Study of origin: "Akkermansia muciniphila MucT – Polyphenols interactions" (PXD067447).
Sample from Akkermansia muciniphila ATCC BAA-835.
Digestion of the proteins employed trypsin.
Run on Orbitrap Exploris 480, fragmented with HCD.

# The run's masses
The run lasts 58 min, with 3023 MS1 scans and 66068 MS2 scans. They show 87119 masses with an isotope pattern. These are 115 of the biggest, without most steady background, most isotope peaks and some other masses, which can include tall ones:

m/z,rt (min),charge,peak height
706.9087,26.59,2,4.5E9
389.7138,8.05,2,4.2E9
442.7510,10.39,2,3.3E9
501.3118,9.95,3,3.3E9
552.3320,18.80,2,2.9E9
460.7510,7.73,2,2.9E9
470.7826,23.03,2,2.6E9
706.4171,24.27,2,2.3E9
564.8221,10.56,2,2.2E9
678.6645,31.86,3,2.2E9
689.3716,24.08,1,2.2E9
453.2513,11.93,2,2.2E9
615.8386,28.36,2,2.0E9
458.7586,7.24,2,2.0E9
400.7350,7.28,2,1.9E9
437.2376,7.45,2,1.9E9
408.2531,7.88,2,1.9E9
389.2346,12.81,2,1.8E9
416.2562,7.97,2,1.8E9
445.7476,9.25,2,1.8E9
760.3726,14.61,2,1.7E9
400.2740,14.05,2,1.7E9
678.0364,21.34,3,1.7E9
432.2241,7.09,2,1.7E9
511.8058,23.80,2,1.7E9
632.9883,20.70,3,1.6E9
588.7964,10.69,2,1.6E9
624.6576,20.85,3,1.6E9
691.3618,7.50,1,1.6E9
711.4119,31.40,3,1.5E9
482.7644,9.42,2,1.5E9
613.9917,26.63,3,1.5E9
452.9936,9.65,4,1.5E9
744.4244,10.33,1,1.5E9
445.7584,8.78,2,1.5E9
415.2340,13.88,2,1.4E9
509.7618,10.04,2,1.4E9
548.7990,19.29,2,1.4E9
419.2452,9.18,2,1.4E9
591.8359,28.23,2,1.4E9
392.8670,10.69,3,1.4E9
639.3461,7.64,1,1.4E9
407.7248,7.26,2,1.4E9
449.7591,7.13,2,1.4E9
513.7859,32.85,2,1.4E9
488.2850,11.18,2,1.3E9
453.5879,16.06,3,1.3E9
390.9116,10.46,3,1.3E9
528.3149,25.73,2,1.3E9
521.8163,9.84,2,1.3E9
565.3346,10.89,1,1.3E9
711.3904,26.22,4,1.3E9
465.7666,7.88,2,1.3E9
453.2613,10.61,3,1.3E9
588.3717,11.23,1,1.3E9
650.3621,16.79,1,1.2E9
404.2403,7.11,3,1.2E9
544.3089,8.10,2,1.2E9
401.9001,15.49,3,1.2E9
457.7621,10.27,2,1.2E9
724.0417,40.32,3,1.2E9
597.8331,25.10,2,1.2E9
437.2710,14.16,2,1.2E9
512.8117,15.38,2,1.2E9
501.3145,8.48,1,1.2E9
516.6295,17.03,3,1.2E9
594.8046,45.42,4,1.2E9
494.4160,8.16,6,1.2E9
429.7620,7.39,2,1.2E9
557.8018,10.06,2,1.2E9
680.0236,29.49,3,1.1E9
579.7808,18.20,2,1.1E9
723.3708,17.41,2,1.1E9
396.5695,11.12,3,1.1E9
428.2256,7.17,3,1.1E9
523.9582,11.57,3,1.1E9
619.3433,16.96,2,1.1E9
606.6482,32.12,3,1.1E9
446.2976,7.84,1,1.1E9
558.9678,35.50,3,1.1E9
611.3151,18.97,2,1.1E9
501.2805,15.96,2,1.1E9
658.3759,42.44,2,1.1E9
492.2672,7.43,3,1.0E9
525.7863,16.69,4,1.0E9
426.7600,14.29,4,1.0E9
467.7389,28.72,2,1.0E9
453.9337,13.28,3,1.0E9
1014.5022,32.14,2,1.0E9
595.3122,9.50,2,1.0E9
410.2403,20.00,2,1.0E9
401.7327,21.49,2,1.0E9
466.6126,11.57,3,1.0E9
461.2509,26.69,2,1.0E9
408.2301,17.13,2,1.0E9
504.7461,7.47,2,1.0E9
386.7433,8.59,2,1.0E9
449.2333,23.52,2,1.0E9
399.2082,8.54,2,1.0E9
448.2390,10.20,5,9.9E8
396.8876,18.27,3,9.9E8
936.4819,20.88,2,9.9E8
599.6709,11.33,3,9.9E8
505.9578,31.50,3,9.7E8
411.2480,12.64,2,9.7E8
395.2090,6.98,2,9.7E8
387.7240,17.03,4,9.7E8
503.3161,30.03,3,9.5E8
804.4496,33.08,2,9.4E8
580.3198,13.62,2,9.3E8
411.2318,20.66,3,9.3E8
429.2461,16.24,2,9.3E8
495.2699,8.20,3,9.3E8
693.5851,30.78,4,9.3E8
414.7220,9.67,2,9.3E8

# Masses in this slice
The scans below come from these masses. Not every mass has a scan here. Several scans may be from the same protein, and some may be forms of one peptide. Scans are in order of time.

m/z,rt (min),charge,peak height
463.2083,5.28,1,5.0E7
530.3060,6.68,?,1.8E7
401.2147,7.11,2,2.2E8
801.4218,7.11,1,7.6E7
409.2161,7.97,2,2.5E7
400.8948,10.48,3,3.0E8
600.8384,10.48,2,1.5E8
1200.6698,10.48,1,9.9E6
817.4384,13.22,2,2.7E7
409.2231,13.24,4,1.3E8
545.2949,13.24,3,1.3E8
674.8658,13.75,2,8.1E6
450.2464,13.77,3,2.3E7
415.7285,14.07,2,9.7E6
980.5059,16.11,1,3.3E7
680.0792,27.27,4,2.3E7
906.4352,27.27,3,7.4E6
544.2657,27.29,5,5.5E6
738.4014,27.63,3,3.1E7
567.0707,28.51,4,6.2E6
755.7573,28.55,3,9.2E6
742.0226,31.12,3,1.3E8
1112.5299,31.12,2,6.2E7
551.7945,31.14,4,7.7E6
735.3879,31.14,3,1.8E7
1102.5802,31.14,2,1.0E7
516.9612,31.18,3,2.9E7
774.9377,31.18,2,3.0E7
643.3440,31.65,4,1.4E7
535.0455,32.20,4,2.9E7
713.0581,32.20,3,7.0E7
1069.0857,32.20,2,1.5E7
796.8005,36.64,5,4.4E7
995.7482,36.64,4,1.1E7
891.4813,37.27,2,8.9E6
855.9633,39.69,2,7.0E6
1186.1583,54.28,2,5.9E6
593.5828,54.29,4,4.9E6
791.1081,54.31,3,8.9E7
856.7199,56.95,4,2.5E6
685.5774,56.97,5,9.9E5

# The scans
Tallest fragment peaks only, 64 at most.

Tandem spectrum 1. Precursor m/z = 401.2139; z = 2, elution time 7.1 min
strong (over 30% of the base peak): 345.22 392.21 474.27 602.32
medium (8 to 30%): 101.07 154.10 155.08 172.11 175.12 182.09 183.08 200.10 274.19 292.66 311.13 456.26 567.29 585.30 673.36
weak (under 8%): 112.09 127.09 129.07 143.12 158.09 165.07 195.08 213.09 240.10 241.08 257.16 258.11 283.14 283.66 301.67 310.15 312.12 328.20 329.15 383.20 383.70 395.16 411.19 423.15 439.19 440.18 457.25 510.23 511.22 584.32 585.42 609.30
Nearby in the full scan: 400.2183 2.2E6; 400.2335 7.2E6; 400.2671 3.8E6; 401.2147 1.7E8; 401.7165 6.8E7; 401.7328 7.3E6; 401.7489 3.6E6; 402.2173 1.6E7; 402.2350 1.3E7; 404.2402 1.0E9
Best candidate: QAQEAVR [very high]
Marked peaks:
y1+ 175.12
y2+ 274.19
y3+ 345.22
y4+ 474.27
y5+ 602.32
y5++ 301.67
y6+ 673.36
b2+ 200.10
y1-NH3+ 158.09
y2-NH3+ 257.16
y3-NH3+ 328.20
y4-H2O+ 456.26
y5-H2O+ 584.32
y5-NH3+ 585.30
y5-H2O++ 292.66
b2-H2O+ 182.09
b2-NH3+ 183.08
b3-H2O+ 310.15
b3-NH3+ 311.13
b4-H2O+ 439.19
b4-NH3+ 440.18
b5-H2O+ 510.23
b5-NH3+ 511.22
b6-H2O+ 609.30
a1+ 101.07
a2+ 172.11
p-H2O++ 392.21
internal QE-H2O 240.10
internal QE 258.11
internal AQE 329.15
Imm-R-NH3 112.09

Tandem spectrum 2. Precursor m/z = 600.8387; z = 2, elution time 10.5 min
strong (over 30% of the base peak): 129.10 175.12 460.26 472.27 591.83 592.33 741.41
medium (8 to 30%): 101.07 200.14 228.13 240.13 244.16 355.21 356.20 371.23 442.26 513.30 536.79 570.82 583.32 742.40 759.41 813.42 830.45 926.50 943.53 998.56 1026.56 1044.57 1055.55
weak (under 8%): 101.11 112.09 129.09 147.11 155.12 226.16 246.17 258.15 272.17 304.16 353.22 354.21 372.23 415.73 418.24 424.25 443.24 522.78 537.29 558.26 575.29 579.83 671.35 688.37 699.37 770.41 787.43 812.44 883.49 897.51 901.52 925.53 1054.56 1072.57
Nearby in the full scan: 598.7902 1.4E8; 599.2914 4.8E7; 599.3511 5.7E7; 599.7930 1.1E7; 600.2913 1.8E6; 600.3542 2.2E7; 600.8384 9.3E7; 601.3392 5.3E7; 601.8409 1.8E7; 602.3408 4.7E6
Best candidate: KELAALDRER [very high]
Marked peaks:
y1+ 175.12
y2+ 304.16
y3+ 460.26
y4+ 575.29
y5+ 688.37
y6+ 759.41
y7+ 830.45
y7++ 415.73
y8+ 943.53
y8++ 472.27
y9+ 1072.57
y9++ 536.79
b2+ 258.15
b3+ 371.23
b4+ 442.26
b5+ 513.30
b7+ 741.41
b8+ 897.51
b9+ 1026.56
y3-NH3+ 443.24
y4-NH3+ 558.26
y5-NH3+ 671.35
y7-H2O+ 812.44
y7-NH3+ 813.42
y8-H2O+ 925.53
y8-NH3+ 926.50
y9-H2O+ 1054.56
y9-NH3+ 1055.55
b2-H2O+ 240.13
b3-H2O+ 353.22
a1+ 101.11
a9+ 998.56
p-H2O++ 591.83
p-NH3++ 592.33
Imm-R-NH3 112.09

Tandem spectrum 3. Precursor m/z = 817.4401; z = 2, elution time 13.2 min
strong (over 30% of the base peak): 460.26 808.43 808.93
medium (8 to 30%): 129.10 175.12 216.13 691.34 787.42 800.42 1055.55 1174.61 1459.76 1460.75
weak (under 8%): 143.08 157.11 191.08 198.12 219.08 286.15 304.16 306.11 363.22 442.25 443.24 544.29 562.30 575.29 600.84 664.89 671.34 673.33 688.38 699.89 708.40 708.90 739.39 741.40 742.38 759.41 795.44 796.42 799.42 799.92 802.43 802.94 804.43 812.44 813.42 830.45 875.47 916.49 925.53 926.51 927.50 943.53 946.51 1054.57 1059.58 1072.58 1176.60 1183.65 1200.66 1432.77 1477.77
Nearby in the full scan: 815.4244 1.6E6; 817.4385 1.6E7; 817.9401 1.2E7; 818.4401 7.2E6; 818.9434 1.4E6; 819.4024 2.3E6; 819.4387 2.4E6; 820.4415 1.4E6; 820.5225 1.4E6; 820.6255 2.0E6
Relative to scan 2, this peptide measures about 433.20 Da heavier. The peaks in common include that scan's y2+, y3+, y4+, y5+, y6+, y7+, y8+ and y9+. Moved by the same mass: that scan's b2+ to 691.34 (b6+ here), b3+ to 804.43 (b7+ here), b4+ to 875.47 (b8+ here), b5+ to 946.51 (b9+ here), b7+ to 1174.61 (b11+ here).
Best candidate: SMSKKELAALDRER [very high]
Marked peaks:
y1+ 175.12
y2+ 304.16
y3+ 460.26
y4+ 575.29
y5+ 688.38
y6+ 759.41
y7+ 830.45
y8+ 943.53
y9+ 1072.58
y10+ 1200.66
y10++ 600.84
y11++ 664.89
y12++ 708.40
b2+ 219.08
b3+ 306.11
b5+ 562.30
b6+ 691.34
b7+ 804.43
b8+ 875.47
b9+ 946.51
b10+ 1059.58
b11+ 1174.61
b13+ 1459.76
y1-H2O+ 157.11
y2-H2O+ 286.15
y3-H2O+ 442.25
y3-NH3+ 443.24
y5-NH3+ 671.34
y6-H2O+ 741.40
y6-NH3+ 742.38
y7-H2O+ 812.44
y7-NH3+ 813.42
y8-H2O+ 925.53
y8-NH3+ 926.51
y9-H2O+ 1054.57
y9-NH3+ 1055.55
y10-NH3+ 1183.65
y12-NH3++ 699.89
b5-H2O+ 544.29
b6-H2O+ 673.33
a2+ 191.08
p-H2O++ 808.43
p-NH3++ 808.93
internal AA 143.08
internal SK-H2O 198.12
internal SK 216.13
y12++ 13C 708.90
b13+ 13C 1460.75

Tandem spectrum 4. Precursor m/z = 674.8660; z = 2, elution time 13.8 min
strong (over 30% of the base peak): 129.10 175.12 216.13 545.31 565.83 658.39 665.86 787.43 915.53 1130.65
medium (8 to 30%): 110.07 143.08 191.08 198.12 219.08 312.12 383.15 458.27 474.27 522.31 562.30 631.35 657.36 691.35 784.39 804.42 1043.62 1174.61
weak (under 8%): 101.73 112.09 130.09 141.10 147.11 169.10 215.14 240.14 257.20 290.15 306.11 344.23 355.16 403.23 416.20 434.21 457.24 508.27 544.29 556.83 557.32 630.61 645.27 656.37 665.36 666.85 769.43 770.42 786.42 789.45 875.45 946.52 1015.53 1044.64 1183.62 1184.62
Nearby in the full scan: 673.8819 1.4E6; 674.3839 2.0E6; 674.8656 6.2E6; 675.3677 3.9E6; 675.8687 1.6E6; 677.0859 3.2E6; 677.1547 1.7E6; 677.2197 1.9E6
Against scan 3, the neutral mass is about 285.15 Da lighter. The peaks in common include scan 3's b2+, b3+, b5+, b6+, b7+, b11+ and y1+. Shifted by that mass: scan 3's y4+ to 290.15 (y2+ here), y5+ to 403.23 (y3+ here), y6+ to 474.27 (y4+ here), y7+ to 545.31 (y5+ here), y8+ to 658.39 (y6+ here).
Best candidate: SMSKKELAALDR [very high]
Marked peaks:
y1+ 175.12
y2+ 290.15
y3+ 403.23
y4+ 474.27
y5+ 545.31
y6+ 658.39
y7+ 787.43
y8+ 915.53
y8++ 458.27
y9+ 1043.62
y9++ 522.31
y10+ 1130.65
y10++ 565.83
y11++ 631.35
b2+ 219.08
b3+ 306.11
b4+ 434.21
b5+ 562.30
b6+ 691.35
b7+ 804.42
b11+ 1174.61
y4-NH3+ 457.24
y7-H2O+ 769.43
y10-H2O++ 556.83
y10-NH3++ 557.32
b4-H2O+ 416.20
b5-H2O+ 544.29
b7-H2O+ 786.42
a2+ 191.08
p-H2O++ 665.86
internal AA 143.08
internal SK-H2O 198.12
internal SK 216.13
internal KK 257.20
internal SKK 344.23
Imm-R-NH3 112.09

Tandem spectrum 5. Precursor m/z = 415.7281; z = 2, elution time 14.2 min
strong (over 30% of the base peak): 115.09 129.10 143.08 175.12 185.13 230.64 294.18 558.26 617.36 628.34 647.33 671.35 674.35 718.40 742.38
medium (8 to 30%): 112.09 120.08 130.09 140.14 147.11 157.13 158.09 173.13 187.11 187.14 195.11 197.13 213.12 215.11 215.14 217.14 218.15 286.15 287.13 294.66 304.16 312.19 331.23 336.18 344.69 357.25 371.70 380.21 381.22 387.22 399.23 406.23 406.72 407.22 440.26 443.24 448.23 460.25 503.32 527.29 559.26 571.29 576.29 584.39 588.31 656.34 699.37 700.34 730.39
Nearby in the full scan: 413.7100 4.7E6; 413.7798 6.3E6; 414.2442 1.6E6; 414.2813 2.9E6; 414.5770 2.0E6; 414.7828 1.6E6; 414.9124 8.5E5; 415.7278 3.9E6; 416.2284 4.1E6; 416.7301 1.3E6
Against scan 2, the neutral mass is about 370.22 Da lighter. Shared peaks include that scan's y1+ and y2+. Moved by the same mass: scan 2's b5+ to 143.08 (b2+ here), b8+ to 527.29 (b5+ here), b9+ to 656.34 (b6+ here).
Best candidate: AALDRER [very high]
Marked peaks:
y1+ 175.12
y2+ 304.16
y5++ 344.69
y6++ 380.21
b2+ 143.08
b5+ 527.29
b6+ 656.34
y1-NH3+ 158.09
y2-H2O+ 286.15
y2-NH3+ 287.13
y3-NH3+ 443.24
y4-NH3+ 558.26
y5-NH3+ 671.35
y5-NH3++ 336.18
y6-NH3+ 742.38
y6-NH3++ 371.70
a2+ 115.09
a6+ 628.34
p-H2O++ 406.72
p-NH3++ 407.22
Imm-R-NH3 112.09

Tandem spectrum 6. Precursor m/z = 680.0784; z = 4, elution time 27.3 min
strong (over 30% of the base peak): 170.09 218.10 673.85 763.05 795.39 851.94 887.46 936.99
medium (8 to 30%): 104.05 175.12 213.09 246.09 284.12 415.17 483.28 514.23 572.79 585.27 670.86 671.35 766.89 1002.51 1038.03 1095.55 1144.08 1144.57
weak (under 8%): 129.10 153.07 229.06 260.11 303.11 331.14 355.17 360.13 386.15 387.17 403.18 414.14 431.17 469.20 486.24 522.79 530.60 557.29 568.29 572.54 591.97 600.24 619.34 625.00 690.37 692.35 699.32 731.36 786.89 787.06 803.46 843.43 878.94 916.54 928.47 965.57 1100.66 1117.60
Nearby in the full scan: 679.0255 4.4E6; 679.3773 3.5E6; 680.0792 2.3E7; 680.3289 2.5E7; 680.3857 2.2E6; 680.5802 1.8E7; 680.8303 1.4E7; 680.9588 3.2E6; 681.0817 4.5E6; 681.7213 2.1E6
Best candidate: NMGGAPDAMVAIGADHEDIAIREAHR [very high]
Marked peaks:
y1+ 175.12
y8+ 965.57
y8++ 483.28
y11++ 673.85
y12++ 731.36
y13++ 766.89
y14++ 795.39
y14+++ 530.60
y15++ 851.94
y15+++ 568.29
y16++ 887.46
y16+++ 591.97
y17++ 936.99
y17+++ 625.00
y18++ 1002.51
y19++ 1038.03
y19+++ 692.35
y20++ 1095.55
y21++ 1144.08
y21+++ 763.05
b2+ 246.09
b3+ 303.11
b4+ 360.13
b5+ 431.17
y14-NH3++ 786.89
y15-NH3++ 843.43
y16-NH3++ 878.94
y17-NH3++ 928.47
b2-NH3+ 229.06
b5-NH3+ 414.14
a2+ 218.10
a5+ 403.18
internal PD 213.09
internal APD 284.12
internal PDAM 415.17
internal PDAMV 514.23
internal PDAMVA 585.27
Imm-M 104.05
Further peaks fit a co-eluting peptide: MQAIILAAGMGKR [z=2] - b2+ 260.11, b3+ 331.14, y6+ 619.34, y7+ 690.37, y8+ 803.46, y9+ 916.54, y11+ 1100.66

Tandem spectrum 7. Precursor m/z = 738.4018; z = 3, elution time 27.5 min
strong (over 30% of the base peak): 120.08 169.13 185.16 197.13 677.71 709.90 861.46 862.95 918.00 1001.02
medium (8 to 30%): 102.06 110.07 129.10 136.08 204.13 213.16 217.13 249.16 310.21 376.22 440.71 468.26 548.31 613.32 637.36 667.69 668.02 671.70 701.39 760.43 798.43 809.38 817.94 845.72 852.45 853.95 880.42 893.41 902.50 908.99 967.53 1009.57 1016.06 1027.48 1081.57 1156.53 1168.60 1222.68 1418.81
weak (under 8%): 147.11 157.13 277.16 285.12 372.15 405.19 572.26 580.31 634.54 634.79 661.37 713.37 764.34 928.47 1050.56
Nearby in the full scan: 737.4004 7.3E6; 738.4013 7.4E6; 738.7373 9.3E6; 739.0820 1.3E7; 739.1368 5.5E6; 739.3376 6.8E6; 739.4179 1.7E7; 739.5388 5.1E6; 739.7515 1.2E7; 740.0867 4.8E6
Best candidate: LVYLEGIEKSPEFKSMSKK [very high]
Marked peaks:
y1+ 147.11
y5+ 580.31
y9+ 1081.57
y10+ 1168.60
y12++ 713.37
y14++ 798.43
y15++ 862.95
y17++ 1001.02
y17+++ 667.69
y18++ 1050.56
b2+ 213.16
b3+ 376.22
y1-H2O+ 129.10
y15-H2O++ 853.95
b15-NH3++ 852.45
a2+ 185.16
Imm-E 102.06
Imm-F 120.08
Imm-Y 136.08
y17+++ 13C 668.02
Further peaks fit a co-eluting peptide: RPVDPEDAFEPFGWEKNNDSHSAATPSHSISHE [z=5] - y2+ 285.12, y3+ 372.15, b4+ 468.26, y5+ 572.26, b7+ 809.38, b8+ 880.42, y8+ 893.41, b9+ 1027.48, b10+ 1156.53

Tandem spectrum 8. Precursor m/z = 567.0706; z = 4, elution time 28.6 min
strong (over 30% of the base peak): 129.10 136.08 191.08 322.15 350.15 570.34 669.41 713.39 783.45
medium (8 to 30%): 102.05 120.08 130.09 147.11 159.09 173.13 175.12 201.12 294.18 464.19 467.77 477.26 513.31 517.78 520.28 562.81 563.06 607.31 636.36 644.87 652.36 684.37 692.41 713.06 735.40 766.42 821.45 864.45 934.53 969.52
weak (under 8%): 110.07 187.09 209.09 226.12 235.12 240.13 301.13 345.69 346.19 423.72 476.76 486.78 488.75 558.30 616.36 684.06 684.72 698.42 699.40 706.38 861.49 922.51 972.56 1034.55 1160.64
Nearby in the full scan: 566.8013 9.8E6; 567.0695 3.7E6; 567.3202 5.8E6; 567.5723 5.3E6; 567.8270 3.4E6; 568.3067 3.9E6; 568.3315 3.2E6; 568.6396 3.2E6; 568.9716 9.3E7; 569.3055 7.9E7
Best candidate: KSIERLVYLEGIEKSPEFK [very high]
Marked peaks:
y1+ 147.11
y2+ 294.18
y4+ 520.28
y5+ 607.31
y6+ 735.40
y7+ 864.45
y9+ 1034.55
y9++ 517.78
y18+++ 713.06
b10++ 616.36
b11++ 644.87
y1-H2O+ 129.10
y1-NH3+ 130.09
y7-H2O++ 423.72
b8-NH3+ 972.56
b8-NH3++ 486.78
b11-NH3++ 636.36
b12-H2O++ 692.41
p-NH3++++ 562.81
Imm-E 102.05
Imm-F 120.08
Imm-Y 136.08
p-NH3++++ 13C 563.06
y18+++ 13C 713.39
Further peaks fit a co-eluting peptide: YWNVGPQLR [z=2] - y1+ 175.12, b2+ 350.15, b3+ 464.19, y4+ 513.31, y5+ 570.34, y6+ 669.41, y7+ 783.45, y8+ 969.52

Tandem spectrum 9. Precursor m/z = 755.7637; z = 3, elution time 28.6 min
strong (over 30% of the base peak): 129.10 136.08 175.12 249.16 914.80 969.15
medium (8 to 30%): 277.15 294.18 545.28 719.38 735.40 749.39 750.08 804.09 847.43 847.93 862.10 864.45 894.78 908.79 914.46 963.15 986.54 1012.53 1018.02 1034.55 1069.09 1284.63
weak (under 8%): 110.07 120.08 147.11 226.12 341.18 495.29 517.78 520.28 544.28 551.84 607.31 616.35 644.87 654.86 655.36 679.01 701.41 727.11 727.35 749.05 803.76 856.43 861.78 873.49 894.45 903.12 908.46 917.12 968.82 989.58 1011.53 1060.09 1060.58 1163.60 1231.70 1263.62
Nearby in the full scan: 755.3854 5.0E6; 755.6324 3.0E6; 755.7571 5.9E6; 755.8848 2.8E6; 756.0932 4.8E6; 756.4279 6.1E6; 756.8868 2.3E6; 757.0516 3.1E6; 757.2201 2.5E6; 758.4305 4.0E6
The same neutral mass as scan 8, in a different charge state and at about the same time. The peaks in common include scan 8's y1+, y2+, y4+, y5+, y6+, y7+, y9+ and y9++.
Best candidate: KSIERLVYLEGIEKSPEFK [high]
Marked peaks:
y1+ 147.11
y2+ 294.18
y4+ 520.28
y5+ 607.31
y6+ 735.40
y7+ 864.45
y9+ 1034.55
y9++ 517.78
y10+ 1163.60
y18++ 1069.09
b8+ 989.58
b8++ 495.29
b9++ 551.84
b10+ 1231.70
b10++ 616.35
b11++ 644.87
b12++ 701.41
b15++ 873.49
b17++ 986.54
b18++ 1060.09
y1-H2O+ 129.10
y2-NH3+ 277.15
y7-NH3+ 847.43
y18-NH3++ 1060.58
p-NH3+++ 750.08
Imm-F 120.08
Imm-Y 136.08

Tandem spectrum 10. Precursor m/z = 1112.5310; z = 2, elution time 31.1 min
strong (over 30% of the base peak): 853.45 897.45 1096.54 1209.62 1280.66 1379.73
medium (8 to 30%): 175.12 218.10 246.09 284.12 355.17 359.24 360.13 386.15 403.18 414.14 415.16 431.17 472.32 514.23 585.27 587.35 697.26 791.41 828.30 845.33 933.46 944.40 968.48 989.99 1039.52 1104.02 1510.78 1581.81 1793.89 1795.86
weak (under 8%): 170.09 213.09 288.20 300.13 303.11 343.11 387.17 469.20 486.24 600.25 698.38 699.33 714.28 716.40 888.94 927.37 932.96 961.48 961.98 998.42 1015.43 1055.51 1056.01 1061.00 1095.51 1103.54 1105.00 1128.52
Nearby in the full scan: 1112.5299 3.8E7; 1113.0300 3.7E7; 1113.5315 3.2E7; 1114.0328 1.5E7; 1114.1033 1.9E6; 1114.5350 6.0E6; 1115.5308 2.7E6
Relative to scan 6, the neutral mass is about 493.24 Da lighter. The peaks in common include that scan's b2+, b3+, b4+, b5+ and y1+. Shifted by that mass, divided by the ion's charge: scan 6's y8+ to 472.32 (y4+ here), y19++ to 791.41 (y15++ here), y21++ to 897.45 (y17++ here).
Best candidate: NMGGAPDAMVAIGADHEDIAIR [very high]
Marked peaks:
y1+ 175.12
y2+ 288.20
y3+ 359.24
y4+ 472.32
y5+ 587.35
y6+ 716.40
y7+ 853.45
y8+ 968.48
y9+ 1039.52
y10+ 1096.54
y11+ 1209.62
y12+ 1280.66
y13+ 1379.73
y14+ 1510.78
y15+ 1581.81
y15++ 791.41
y17+ 1793.89
y17++ 897.45
y18++ 932.96
y19++ 961.48
y20++ 989.99
y21++ 1055.51
b2+ 246.09
b3+ 303.11
b4+ 360.13
b5+ 431.17
b8+ 714.28
b9+ 845.33
b10+ 944.40
b11+ 1015.43
b12+ 1128.52
y6-H2O+ 698.38
b4-NH3+ 343.11
b5-NH3+ 414.14
b8-NH3+ 697.26
b9-NH3+ 828.30
b10-NH3+ 927.37
b11-NH3+ 998.42
a2+ 218.10
a5+ 403.18
p-NH3++ 1104.02
internal PD 213.09
internal APD 284.12
internal PDAM 415.16
internal PDAMV 514.23
internal PDAMVA 585.27
y18++ 13C 933.46
y19++ 13C 961.98
y21++ 13C 1056.01

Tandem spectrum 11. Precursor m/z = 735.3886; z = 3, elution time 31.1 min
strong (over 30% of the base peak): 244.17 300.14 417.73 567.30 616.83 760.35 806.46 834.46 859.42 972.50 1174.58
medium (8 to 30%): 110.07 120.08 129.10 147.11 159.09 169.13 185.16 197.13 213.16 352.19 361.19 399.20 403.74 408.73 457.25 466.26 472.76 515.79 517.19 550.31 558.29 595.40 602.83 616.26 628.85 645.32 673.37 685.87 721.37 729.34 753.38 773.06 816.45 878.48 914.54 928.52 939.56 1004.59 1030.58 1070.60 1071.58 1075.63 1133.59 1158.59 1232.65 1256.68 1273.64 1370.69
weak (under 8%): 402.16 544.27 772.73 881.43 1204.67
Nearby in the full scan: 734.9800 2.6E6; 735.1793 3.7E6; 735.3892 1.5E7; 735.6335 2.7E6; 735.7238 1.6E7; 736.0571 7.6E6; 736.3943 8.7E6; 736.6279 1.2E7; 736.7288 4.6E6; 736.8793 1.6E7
Best candidate: EAHRLNIPVCVLVDTNADPK [very high]
Marked peaks:
y1+ 147.11
y2+ 244.17
y5+ 544.27
y6+ 645.32
y7+ 760.35
y8+ 859.42
y9+ 972.50
y11+ 1174.58
y12+ 1273.64
y13+ 1370.69
b6+ 721.37
b6++ 361.19
b7+ 834.46
b7++ 417.73
b8++ 466.26
b9+ 1030.58
b9++ 515.79
b10+ 1133.59
b10++ 567.30
b11+ 1232.65
b11++ 616.83
b12++ 673.37
y1-H2O+ 129.10
b6-H2O++ 352.19
b7-H2O+ 816.45
b7-H2O++ 408.73
b8-H2O++ 457.25
b10-H2O++ 558.29
a7+ 806.46
internal PV-CO 169.13
internal PV 197.13
internal PVC 300.14
internal DTNA 402.16
Imm-H 110.07
Further peaks fit a co-eluting peptide: VIWMSEKPLLPR [z=2] - b2+ 213.16, y5+ 595.40, y8+ 939.56, y9+ 1070.60, y10+ 1256.68

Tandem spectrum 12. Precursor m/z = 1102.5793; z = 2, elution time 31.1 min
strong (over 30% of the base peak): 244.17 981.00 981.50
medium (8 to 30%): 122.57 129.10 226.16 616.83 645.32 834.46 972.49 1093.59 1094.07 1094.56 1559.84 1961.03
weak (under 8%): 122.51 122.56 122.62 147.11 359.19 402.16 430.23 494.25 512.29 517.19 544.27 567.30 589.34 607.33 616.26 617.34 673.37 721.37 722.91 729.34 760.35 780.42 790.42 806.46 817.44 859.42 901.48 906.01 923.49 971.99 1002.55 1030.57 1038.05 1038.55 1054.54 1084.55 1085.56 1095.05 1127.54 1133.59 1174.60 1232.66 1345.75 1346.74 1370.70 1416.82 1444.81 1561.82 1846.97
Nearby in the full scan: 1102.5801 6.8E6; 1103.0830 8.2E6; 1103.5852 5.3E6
Same neutral mass as scan 11, at another charge and at about the same time. Shared peaks include that scan's y1+, y2+, y5+, y6+, y7+, y8+, y9+ and y13+.
Best candidate: EAHRLNIPVCVLVDTNADPK [very high]
Marked peaks:
y1+ 147.11
y2+ 244.17
y3+ 359.19
y4+ 430.23
y5+ 544.27
y6+ 645.32
y7+ 760.35
y8+ 859.42
y9+ 972.49
y13+ 1370.70
y18++ 1002.55
y19++ 1038.05
b4+ 494.25
b5+ 607.33
b6+ 721.37
b7+ 834.46
b9+ 1030.57
b10+ 1133.59
b10++ 567.30
b11+ 1232.66
b11++ 616.83
b12+ 1345.75
b12++ 673.37
b13+ 1444.81
b13++ 722.91
b14+ 1559.84
b14++ 780.42
b17++ 923.49
b18++ 981.00
y1-H2O+ 129.10
y2-H2O+ 226.16
y10-NH3+ 1054.54
y15-H2O++ 790.42
b7-NH3+ 817.44
b18-H2O++ 971.99
a7+ 806.46
a13+ 1416.82
p-H2O++ 1093.59
p-NH3++ 1094.07
internal DTNA 402.16
internal PVCVL 512.29
b18++ 13C 981.50
y19++ 13C 1038.55

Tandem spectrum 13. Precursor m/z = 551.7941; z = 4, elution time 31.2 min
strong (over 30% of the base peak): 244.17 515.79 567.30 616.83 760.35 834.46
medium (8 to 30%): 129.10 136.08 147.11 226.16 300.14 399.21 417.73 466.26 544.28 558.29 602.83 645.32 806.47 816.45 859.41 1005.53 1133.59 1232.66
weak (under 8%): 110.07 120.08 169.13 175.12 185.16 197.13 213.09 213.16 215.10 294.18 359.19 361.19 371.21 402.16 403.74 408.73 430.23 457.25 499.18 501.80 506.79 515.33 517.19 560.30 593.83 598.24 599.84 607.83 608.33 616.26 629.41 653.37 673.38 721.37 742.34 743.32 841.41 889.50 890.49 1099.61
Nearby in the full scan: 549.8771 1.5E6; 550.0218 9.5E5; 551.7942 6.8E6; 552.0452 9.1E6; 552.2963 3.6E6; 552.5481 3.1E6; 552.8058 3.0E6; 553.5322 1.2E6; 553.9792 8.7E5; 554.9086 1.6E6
The same neutral mass as scan 12, at another charge and at about the same time. Recurring here: that scan's y1+, y2+, y3+, y4+, y5+, y6+, y7+ and y8+.
Best candidate: EAHRLNIPVCVLVDTNADPK [very high]
Marked peaks:
y1+ 147.11
y2+ 244.17
y3+ 359.19
y4+ 430.23
y5+ 544.28
y6+ 645.32
y7+ 760.35
y8+ 859.41
b6+ 721.37
b6++ 361.19
b7+ 834.46
b7++ 417.73
b8++ 466.26
b9++ 515.79
b10+ 1133.59
b10++ 567.30
b11+ 1232.66
b11++ 616.83
b12++ 673.38
y1-H2O+ 129.10
y2-H2O+ 226.16
y7-H2O+ 742.34
y7-NH3+ 743.32
y8-H2O+ 841.41
b7-H2O+ 816.45
b7-H2O++ 408.73
b8-H2O++ 457.25
b9-H2O++ 506.79
b10-H2O++ 558.29
b11-H2O++ 607.83
a7+ 806.47
internal PV-CO 169.13
internal VL-CO 185.16
internal PV 197.13
internal DP 213.09
internal VL 213.16
internal VD 215.10
internal PVC 300.14
internal PVCV 399.21
internal DTNA 402.16
Imm-H 110.07
b11-H2O++ 13C 608.33

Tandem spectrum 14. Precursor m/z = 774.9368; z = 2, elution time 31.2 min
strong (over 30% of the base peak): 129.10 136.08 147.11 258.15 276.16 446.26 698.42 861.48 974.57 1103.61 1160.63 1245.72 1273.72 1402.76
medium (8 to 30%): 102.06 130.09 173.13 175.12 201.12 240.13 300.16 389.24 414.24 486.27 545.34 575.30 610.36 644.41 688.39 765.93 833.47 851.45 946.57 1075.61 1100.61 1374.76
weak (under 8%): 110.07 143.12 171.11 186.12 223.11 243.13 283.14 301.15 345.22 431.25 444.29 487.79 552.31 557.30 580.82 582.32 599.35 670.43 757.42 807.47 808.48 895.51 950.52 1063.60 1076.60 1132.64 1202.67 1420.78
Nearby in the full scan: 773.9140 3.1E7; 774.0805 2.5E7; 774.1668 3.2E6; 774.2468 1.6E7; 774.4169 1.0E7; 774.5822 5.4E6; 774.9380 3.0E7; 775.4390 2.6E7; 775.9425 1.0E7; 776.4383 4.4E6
Best candidate: SIERLVYLEGIEK [very high]
Marked peaks:
y1+ 147.11
y2+ 276.16
y3+ 389.24
y4+ 446.26
y5+ 575.30
y6+ 688.39
y7+ 851.45
y8+ 950.52
y9+ 1063.60
y10++ 610.36
b2+ 201.12
b4+ 486.27
b5+ 599.35
b6+ 698.42
b7+ 861.48
b7++ 431.25
b8+ 974.57
b8++ 487.79
b9+ 1103.61
b9++ 552.31
b10+ 1160.63
b10++ 580.82
b11+ 1273.72
b12+ 1402.76
y1-H2O+ 129.10
y1-NH3+ 130.09
y2-H2O+ 258.15
y5-H2O+ 557.30
y10-NH3+ 1202.67
b5-NH3+ 582.32
a2+ 173.13
a6+ 670.43
a8+ 946.57
a9+ 1075.61
a10+ 1132.64
a11+ 1245.72
a12+ 1374.76
p-H2O++ 765.93
internal GI-CO 143.12
internal GI 171.11
internal IE 243.13
internal LEG 300.16
Imm-E 102.06
Imm-Y 136.08

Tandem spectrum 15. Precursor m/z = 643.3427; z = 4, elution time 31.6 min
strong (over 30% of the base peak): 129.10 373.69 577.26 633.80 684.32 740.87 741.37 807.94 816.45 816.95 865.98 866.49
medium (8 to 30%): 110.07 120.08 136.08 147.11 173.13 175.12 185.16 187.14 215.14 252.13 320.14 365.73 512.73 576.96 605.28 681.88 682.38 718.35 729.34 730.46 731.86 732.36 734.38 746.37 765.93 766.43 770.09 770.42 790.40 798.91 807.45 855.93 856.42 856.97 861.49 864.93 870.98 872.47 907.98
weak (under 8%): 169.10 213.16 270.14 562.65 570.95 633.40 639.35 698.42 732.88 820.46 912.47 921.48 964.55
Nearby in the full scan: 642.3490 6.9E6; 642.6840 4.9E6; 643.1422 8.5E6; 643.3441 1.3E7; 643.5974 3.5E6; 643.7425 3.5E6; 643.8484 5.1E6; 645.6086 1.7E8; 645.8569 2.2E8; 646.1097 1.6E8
Relative to scan 14, this peptide measures about 1021.48 Da heavier. Recurring here: scan 14's b6+, b7+ and y1+.
Best candidate: SIERLVYLEGIEKSPEFKSMSK [high]
Marked peaks:
y1+ 147.11
y7+ 856.42
y13++ 734.38
y14++ 798.91
b6+ 698.42
b7+ 861.49
b13++ 765.93
y1-H2O+ 129.10
y14-NH3++ 790.40
a2+ 173.13
Imm-F 120.08
Imm-Y 136.08
b13++ 13C 766.43

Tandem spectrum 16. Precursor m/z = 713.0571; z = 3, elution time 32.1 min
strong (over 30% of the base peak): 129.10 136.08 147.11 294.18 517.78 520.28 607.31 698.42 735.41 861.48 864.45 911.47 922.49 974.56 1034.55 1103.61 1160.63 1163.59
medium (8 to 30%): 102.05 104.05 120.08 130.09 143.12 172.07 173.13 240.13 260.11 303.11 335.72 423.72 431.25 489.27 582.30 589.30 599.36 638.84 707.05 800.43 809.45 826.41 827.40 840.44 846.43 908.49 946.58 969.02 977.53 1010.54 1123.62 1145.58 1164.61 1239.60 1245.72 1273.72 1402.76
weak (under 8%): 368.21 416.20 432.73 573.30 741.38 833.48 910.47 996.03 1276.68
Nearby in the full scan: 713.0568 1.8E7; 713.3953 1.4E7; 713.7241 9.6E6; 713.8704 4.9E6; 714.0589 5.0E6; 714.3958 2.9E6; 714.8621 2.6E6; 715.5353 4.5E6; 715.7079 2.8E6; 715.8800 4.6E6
Compared with scan 8, this peptide measures about 128.10 Da lighter. Shared peaks include scan 8's y1+, y2+, y4+, y5+, y6+, y7+, y9+ and y9++.
Best candidate: SIERLVYLEGIEKSPEFK [very high]
Marked peaks:
y1+ 147.11
y2+ 294.18
y4+ 520.28
y5+ 607.31
y6+ 735.41
y6++ 368.21
y7+ 864.45
y7++ 432.73
y8+ 977.53
y8++ 489.27
y9+ 1034.55
y9++ 517.78
y10+ 1163.59
y10++ 582.30
y11+ 1276.68
y11++ 638.84
y16++ 969.02
b5+ 599.36
b6+ 698.42
b7+ 861.48
b7++ 431.25
b8+ 974.56
b9+ 1103.61
b10+ 1160.63
b11+ 1273.72
b12+ 1402.76
b14++ 809.45
b16++ 922.49
b17++ 996.03
y1-H2O+ 129.10
y1-NH3+ 130.09
y5-H2O+ 589.30
y7-H2O+ 846.43
y7-H2O++ 423.72
y10-H2O+ 1145.58
y10-H2O++ 573.30
b14-H2O++ 800.43
a2+ 173.13
a7+ 833.48
a11+ 1245.72
p-H2O+++ 707.05
Imm-E 102.05
Imm-F 120.08
Imm-Y 136.08
Further peaks fit a co-eluting peptide: NGMLVAQDFFRK [z=2] - b2+ 172.07, b3+ 303.11, b4+ 416.20, y6+ 840.44, y7+ 911.47, y8+ 1010.54, y9+ 1123.62

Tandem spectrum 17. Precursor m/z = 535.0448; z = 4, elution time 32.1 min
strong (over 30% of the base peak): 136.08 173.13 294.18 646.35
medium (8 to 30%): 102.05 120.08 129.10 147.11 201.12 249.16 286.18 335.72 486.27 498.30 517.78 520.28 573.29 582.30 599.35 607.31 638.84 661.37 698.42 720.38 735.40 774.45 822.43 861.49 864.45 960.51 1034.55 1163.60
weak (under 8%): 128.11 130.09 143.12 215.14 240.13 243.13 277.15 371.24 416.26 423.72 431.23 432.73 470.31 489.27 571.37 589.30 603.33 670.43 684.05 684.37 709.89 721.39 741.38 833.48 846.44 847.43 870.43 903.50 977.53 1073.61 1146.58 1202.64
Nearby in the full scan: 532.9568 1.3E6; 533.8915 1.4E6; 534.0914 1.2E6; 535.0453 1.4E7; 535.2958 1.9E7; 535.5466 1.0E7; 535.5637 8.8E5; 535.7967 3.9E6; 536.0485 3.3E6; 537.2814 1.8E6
The same neutral mass as scan 16, at another charge and at about the same time. Shared peaks include that scan's y7++, y8+, y8++, y9+, y9++, y10+, y10++ and y11++.
Best candidate: SIERLVYLEGIEKSPEFK [very high]
Marked peaks:
y1+ 147.11
y2+ 294.18
y4+ 520.28
y5+ 607.31
y6+ 735.40
y7+ 864.45
y7++ 432.73
y8+ 977.53
y8++ 489.27
y9+ 1034.55
y9++ 517.78
y10+ 1163.60
y10++ 582.30
y11++ 638.84
y12++ 720.38
y15+++ 603.33
y16+++ 646.35
y17+++ 684.05
b2+ 201.12
b4+ 486.27
b5+ 599.35
b6+ 698.42
b7+ 861.49
y1-H2O+ 129.10
y1-NH3+ 130.09
y2-NH3+ 277.15
y5-H2O+ 589.30
y7-H2O+ 846.44
y7-H2O++ 423.72
y8-NH3+ 960.51
y10-NH3+ 1146.58
y10-H2O++ 573.29
a2+ 173.13
a6+ 670.43
internal IE-CO 215.14
internal IE 243.13
internal ERLV 498.30
Imm-E 102.05
Imm-F 120.08
Imm-Y 136.08

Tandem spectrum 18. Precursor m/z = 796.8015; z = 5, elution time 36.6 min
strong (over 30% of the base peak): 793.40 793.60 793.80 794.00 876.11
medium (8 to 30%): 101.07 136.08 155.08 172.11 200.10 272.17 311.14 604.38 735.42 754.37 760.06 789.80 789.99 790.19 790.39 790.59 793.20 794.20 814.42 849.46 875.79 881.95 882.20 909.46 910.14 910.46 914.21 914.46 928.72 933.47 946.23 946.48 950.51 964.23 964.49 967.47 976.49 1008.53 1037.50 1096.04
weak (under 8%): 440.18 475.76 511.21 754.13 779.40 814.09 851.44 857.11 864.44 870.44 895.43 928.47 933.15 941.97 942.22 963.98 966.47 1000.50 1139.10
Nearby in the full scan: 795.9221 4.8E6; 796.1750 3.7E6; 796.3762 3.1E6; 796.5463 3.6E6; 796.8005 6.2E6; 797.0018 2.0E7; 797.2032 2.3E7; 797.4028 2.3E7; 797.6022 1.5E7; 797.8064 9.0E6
Best candidate: QAQEAVREAAEATGQYYVNHRWLGGMLTNMSTIRK [high]
Marked peaks:
y5+ 604.38
y6+ 735.42
y7+ 849.46
y8+ 950.51
y8++ 475.76
y19++ 1139.10
y20+++ 814.09
y22+++ 875.79
y23+++ 909.46
y24+++ 933.15
b2+ 200.10
y8-NH3+ 933.47
b3-NH3+ 311.14
b4-NH3+ 440.18
b5-NH3+ 511.21
b8-NH3+ 895.43
b9-NH3+ 966.47
b10-NH3+ 1037.50
a1+ 101.07
a2+ 172.11
p-H2O^5 793.20
p-NH3^5 793.40
Imm-Y 136.08
p-NH3^5 13C 793.60
p-NH3^5 13C2 793.80
p-NH3^5 13C3 794.00
y20+++ 13C 814.42
y22+++ 13C 876.11

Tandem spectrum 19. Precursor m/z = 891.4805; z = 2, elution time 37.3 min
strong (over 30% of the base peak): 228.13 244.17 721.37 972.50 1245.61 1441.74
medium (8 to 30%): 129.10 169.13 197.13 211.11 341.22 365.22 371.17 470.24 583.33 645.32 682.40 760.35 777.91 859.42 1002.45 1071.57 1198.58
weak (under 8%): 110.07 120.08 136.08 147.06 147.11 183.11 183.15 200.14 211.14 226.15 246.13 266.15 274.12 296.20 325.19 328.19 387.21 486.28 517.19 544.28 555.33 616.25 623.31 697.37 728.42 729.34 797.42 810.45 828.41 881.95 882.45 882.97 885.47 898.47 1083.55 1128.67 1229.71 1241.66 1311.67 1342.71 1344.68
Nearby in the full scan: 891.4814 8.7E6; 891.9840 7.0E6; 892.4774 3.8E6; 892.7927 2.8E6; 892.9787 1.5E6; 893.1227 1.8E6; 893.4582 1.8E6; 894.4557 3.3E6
Relative to scan 11, this peptide measures about 422.20 Da lighter. Shared peaks include that scan's y1+, y2+, y5+, y6+, y7+, y8+ and y9+. Shifted by that mass: scan 11's b11+ to 810.45 (b7+ here).
Best candidate: LNIPVC[+71.0371]VLVDTNADPK [high]
Marked peaks:
y1+ 147.11
y2+ 244.17
y5+ 544.28
y6+ 645.32
y7+ 760.35
y8+ 859.42
y9+ 972.50
y10+ 1071.57
y11+ 1245.61
y11++ 623.31
y12+ 1344.68
y13+ 1441.74
y13++ 721.37
y14++ 777.91
b2+ 228.13
b3+ 341.22
b7+ 810.45
y1-H2O+ 129.10
y2-H2O+ 226.15
b2-NH3+ 211.11
a2+ 200.14
p-NH3++ 882.97
internal PV-CO 169.13
internal IP-CO 183.15
internal PV 197.13
internal IP 211.14
internal VC[+71.0371]-CO 246.13
internal VC[+71.0371] 274.12
internal NIP 325.19
internal LVD 328.19
internal PVC[+71.0371] 371.17
internal C[+71.0371]VL 387.21
internal PVC[+71.0371]V 470.24
internal VC[+71.0371]VL 486.28
internal PVC[+71.0371]VL 583.33
internal PVC[+71.0371]VLV 682.40

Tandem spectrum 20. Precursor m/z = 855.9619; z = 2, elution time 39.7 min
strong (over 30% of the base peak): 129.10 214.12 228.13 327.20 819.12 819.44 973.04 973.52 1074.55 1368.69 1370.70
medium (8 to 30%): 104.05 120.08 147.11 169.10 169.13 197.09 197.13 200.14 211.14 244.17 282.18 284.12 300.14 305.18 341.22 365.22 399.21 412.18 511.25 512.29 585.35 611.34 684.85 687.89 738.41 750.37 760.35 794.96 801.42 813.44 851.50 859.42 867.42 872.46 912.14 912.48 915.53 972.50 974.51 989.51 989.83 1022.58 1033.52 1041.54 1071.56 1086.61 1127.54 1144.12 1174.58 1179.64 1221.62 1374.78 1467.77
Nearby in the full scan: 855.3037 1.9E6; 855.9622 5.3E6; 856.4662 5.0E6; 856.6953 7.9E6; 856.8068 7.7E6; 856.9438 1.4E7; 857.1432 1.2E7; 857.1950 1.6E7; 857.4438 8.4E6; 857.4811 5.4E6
Against scan 19, the neutral mass is about 71.04 Da lighter. Shared peaks include that scan's b2+, b3+, y1+, y2+, y7+, y8+, y9+ and y10+. Moved by the same mass: scan 19's y11+ to 1174.58, y13+ to 1370.70.
Best candidate: LNIPVCVLVDTNADPK [very high]
Marked peaks:
y1+ 147.11
y2+ 244.17
y7+ 760.35
y8+ 859.42
y9+ 972.50
y10+ 1071.56
y11+ 1174.58
y13+ 1370.70
b2+ 228.13
b3+ 341.22
b14+ 1467.77
y1-H2O+ 129.10
a2+ 200.14
internal ADP 284.12
internal PVC 300.14
internal PVCV 399.21
internal PVCVL 512.29
Further peaks fit a co-eluting peptide: VNLMTMGPEGAKITNASQLVFFTTATDRNPAK [z=4] - b2+ 214.12, b3+ 327.20, y5+ 585.35, y7+ 801.42, y8+ 872.46, y10+ 1074.55, y11+ 1221.62, y12+ 1368.69

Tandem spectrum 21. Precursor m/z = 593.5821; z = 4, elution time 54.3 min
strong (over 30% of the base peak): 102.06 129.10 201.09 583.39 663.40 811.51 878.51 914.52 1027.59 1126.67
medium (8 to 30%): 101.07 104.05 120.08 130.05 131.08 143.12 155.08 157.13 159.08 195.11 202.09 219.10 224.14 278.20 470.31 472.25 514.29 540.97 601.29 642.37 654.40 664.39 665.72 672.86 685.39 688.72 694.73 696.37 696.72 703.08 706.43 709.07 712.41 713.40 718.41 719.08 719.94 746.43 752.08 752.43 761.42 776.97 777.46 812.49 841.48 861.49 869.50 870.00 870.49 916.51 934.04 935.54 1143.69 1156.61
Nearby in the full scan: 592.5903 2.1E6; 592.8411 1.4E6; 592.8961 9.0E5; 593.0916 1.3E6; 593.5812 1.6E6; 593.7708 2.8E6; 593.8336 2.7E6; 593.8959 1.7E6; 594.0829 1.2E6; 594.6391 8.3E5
Best candidate: SIRLILDCIVKAINEGKGASAEA [very high]
Marked peaks:
y2+ 219.10
y14++ 672.86
b4+ 470.31
b5+ 583.39
b7+ 811.51
b8+ 914.52
b9+ 1027.59
b10+ 1126.67
b12++ 663.40
b13++ 719.94
b14++ 776.97
b15++ 841.48
b16++ 870.00
b17++ 934.04
b19+++ 665.72
b20+++ 694.73
b21+++ 718.41
b22+++ 761.42
y2-H2O+ 201.09
b12-H2O++ 654.40
b16-NH3++ 861.49
internal AS-CO 131.08
internal AS 159.08
Imm-E 102.06
b14++ 13C 777.46

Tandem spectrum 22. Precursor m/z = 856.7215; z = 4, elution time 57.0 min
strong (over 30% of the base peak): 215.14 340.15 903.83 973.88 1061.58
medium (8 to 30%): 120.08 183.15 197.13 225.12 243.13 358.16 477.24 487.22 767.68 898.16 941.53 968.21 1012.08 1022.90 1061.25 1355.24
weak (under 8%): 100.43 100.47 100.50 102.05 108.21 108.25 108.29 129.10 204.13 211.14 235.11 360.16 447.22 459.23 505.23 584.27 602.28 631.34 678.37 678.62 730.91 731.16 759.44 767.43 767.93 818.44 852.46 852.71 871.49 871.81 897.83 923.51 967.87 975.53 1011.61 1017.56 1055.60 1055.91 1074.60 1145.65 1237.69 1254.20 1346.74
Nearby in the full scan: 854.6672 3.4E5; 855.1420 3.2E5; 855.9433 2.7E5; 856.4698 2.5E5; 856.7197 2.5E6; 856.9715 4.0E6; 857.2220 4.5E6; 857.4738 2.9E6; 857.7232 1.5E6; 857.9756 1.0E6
Best candidate: EIDFPIPGNDDAVRSIRLILDCIVKAINEGK [high]
Marked peaks:
y2+ 204.13
y4+ 447.22
y6+ 631.34
y7+ 759.44
y10+ 1074.60
y23+++ 852.46
y24+++ 871.49
y25++ 1355.24
y25+++ 903.83
y26+++ 941.53
y27+++ 973.88
y28+++ 1022.90
y28++++ 767.43
y29+++ 1061.25
b2+ 243.13
b3+ 358.16
b4+ 505.23
b5+ 602.28
b19++ 1061.58
y1-H2O+ 129.10
y18-H2O++ 1012.08
y25-NH3++ 1346.74
b2-H2O+ 225.12
b3-H2O+ 340.15
b4-H2O+ 487.22
b5-H2O+ 584.27
a1+ 102.05
a2+ 215.14
a4+ 477.24
internal PI-CO 183.15
internal PI 211.14
internal DFP 360.16
Imm-F 120.08
y28++++ 13C 767.68
y28++++ 13C2 767.93

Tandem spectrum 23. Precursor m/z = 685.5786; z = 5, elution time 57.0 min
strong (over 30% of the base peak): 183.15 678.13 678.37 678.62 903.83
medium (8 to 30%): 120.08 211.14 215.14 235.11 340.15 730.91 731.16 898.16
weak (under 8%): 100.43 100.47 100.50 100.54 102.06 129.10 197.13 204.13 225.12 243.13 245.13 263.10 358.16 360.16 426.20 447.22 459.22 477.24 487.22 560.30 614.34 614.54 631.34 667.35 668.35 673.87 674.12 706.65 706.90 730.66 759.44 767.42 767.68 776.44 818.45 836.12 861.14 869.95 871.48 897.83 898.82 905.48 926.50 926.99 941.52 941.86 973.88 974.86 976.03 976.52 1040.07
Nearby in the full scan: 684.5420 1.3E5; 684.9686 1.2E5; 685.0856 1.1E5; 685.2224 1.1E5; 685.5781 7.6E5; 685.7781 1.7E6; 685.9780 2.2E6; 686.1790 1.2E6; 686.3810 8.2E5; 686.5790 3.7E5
The same neutral mass as scan 22, at another charge and at about the same time. Shared peaks include scan 22's y2+, y4+, y6+, y7+, y24+++, y25+++, y26+++ and y27+++.
Best candidate: EIDFPIPGNDDAVRSIRLILDCIVKAINEGK [high]
Marked peaks:
y2+ 204.13
y4+ 447.22
y5+ 560.30
y6+ 631.34
y7+ 759.44
y24+++ 871.48
y25+++ 903.83
y26+++ 941.52
y27+++ 973.88
b2+ 243.13
b3+ 358.16
y1-H2O+ 129.10
b2-H2O+ 225.12
b3-H2O+ 340.15
b4-H2O+ 487.22
a1+ 102.06
a2+ 215.14
internal DFP 360.16
Imm-F 120.08
y26+++ 13C 941.86

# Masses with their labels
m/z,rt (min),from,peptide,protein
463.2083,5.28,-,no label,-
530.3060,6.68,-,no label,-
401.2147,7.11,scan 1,QAQEAVR,rpsB
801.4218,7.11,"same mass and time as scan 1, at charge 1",QAQEAVR,rpsB
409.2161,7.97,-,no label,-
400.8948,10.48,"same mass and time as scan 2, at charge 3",KELAALDRER,rpsB
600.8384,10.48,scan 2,KELAALDRER,rpsB
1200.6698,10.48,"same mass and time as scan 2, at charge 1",KELAALDRER,rpsB
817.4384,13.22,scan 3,SMSKKELAALDRER,rpsB
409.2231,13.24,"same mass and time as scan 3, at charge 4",SMSKKELAALDRER,rpsB
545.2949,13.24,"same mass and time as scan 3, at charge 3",SMSKKELAALDRER,rpsB
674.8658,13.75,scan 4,SMSKKELAALDR,rpsB
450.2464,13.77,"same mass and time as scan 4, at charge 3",SMSKKELAALDR,rpsB
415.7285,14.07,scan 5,AALDRER,rpsB
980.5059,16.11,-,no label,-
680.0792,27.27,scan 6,NMGGAPDAMVAIGADHEDIAIREAHR,rpsB
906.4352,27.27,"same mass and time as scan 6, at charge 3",NMGGAPDAMVAIGADHEDIAIREAHR,rpsB
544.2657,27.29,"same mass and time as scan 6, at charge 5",NMGGAPDAMVAIGADHEDIAIREAHR,rpsB
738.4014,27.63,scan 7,LVYLEGIEKSPEFKSMSKK,rpsB
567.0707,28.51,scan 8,KSIERLVYLEGIEKSPEFK,rpsB
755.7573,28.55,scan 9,KSIERLVYLEGIEKSPEFK,rpsB
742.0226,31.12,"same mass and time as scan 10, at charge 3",NMGGAPDAMVAIGADHEDIAIR,rpsB
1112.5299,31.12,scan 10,NMGGAPDAMVAIGADHEDIAIR,rpsB
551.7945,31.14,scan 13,EAHRLNIPVCVLVDTNADPK,rpsB
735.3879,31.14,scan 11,EAHRLNIPVCVLVDTNADPK,rpsB
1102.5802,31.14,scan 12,EAHRLNIPVCVLVDTNADPK,rpsB
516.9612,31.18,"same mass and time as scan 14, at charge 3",SIERLVYLEGIEK,rpsB
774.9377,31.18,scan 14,SIERLVYLEGIEK,rpsB
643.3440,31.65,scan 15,SIERLVYLEGIEKSPEFKSMSK,rpsB
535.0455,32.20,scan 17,SIERLVYLEGIEKSPEFK,rpsB
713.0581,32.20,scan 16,SIERLVYLEGIEKSPEFK,rpsB
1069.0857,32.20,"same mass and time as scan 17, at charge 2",SIERLVYLEGIEKSPEFK,rpsB
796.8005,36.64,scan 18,QAQEAVREAAEATGQYYVNHRWLGGMLTNMSTIRK,rpsB
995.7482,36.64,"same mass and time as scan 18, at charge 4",QAQEAVREAAEATGQYYVNHRWLGGMLTNMSTIRK,rpsB
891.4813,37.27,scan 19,LNIPVC[+71.0371]VLVDTNADPK,rpsB
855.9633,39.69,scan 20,LNIPVCVLVDTNADPK,rpsB
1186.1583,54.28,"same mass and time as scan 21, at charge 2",SIRLILDCIVKAINEGKGASAEA,rpsB
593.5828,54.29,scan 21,SIRLILDCIVKAINEGKGASAEA,rpsB
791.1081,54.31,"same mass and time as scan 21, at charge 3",SIRLILDCIVKAINEGKGASAEA,rpsB
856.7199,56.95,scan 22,EIDFPIPGNDDAVRSIRLILDCIVKAINEGK,rpsB
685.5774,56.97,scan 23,EIDFPIPGNDDAVRSIRLILDCIVKAINEGK,rpsB

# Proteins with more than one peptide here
- Scans 1, 2, 3, 4, 5, 6, 7, 8, 9, 10, 11, 12, 13, 14, 15, 16, 17, 18, 19, 20, 21, 22 and 23: 17 peptides of Small ribosomal subunit protein uS2 (rpsB, B2UPX6). These scans cover residues 75-141 and 153-231 of its 231 residues.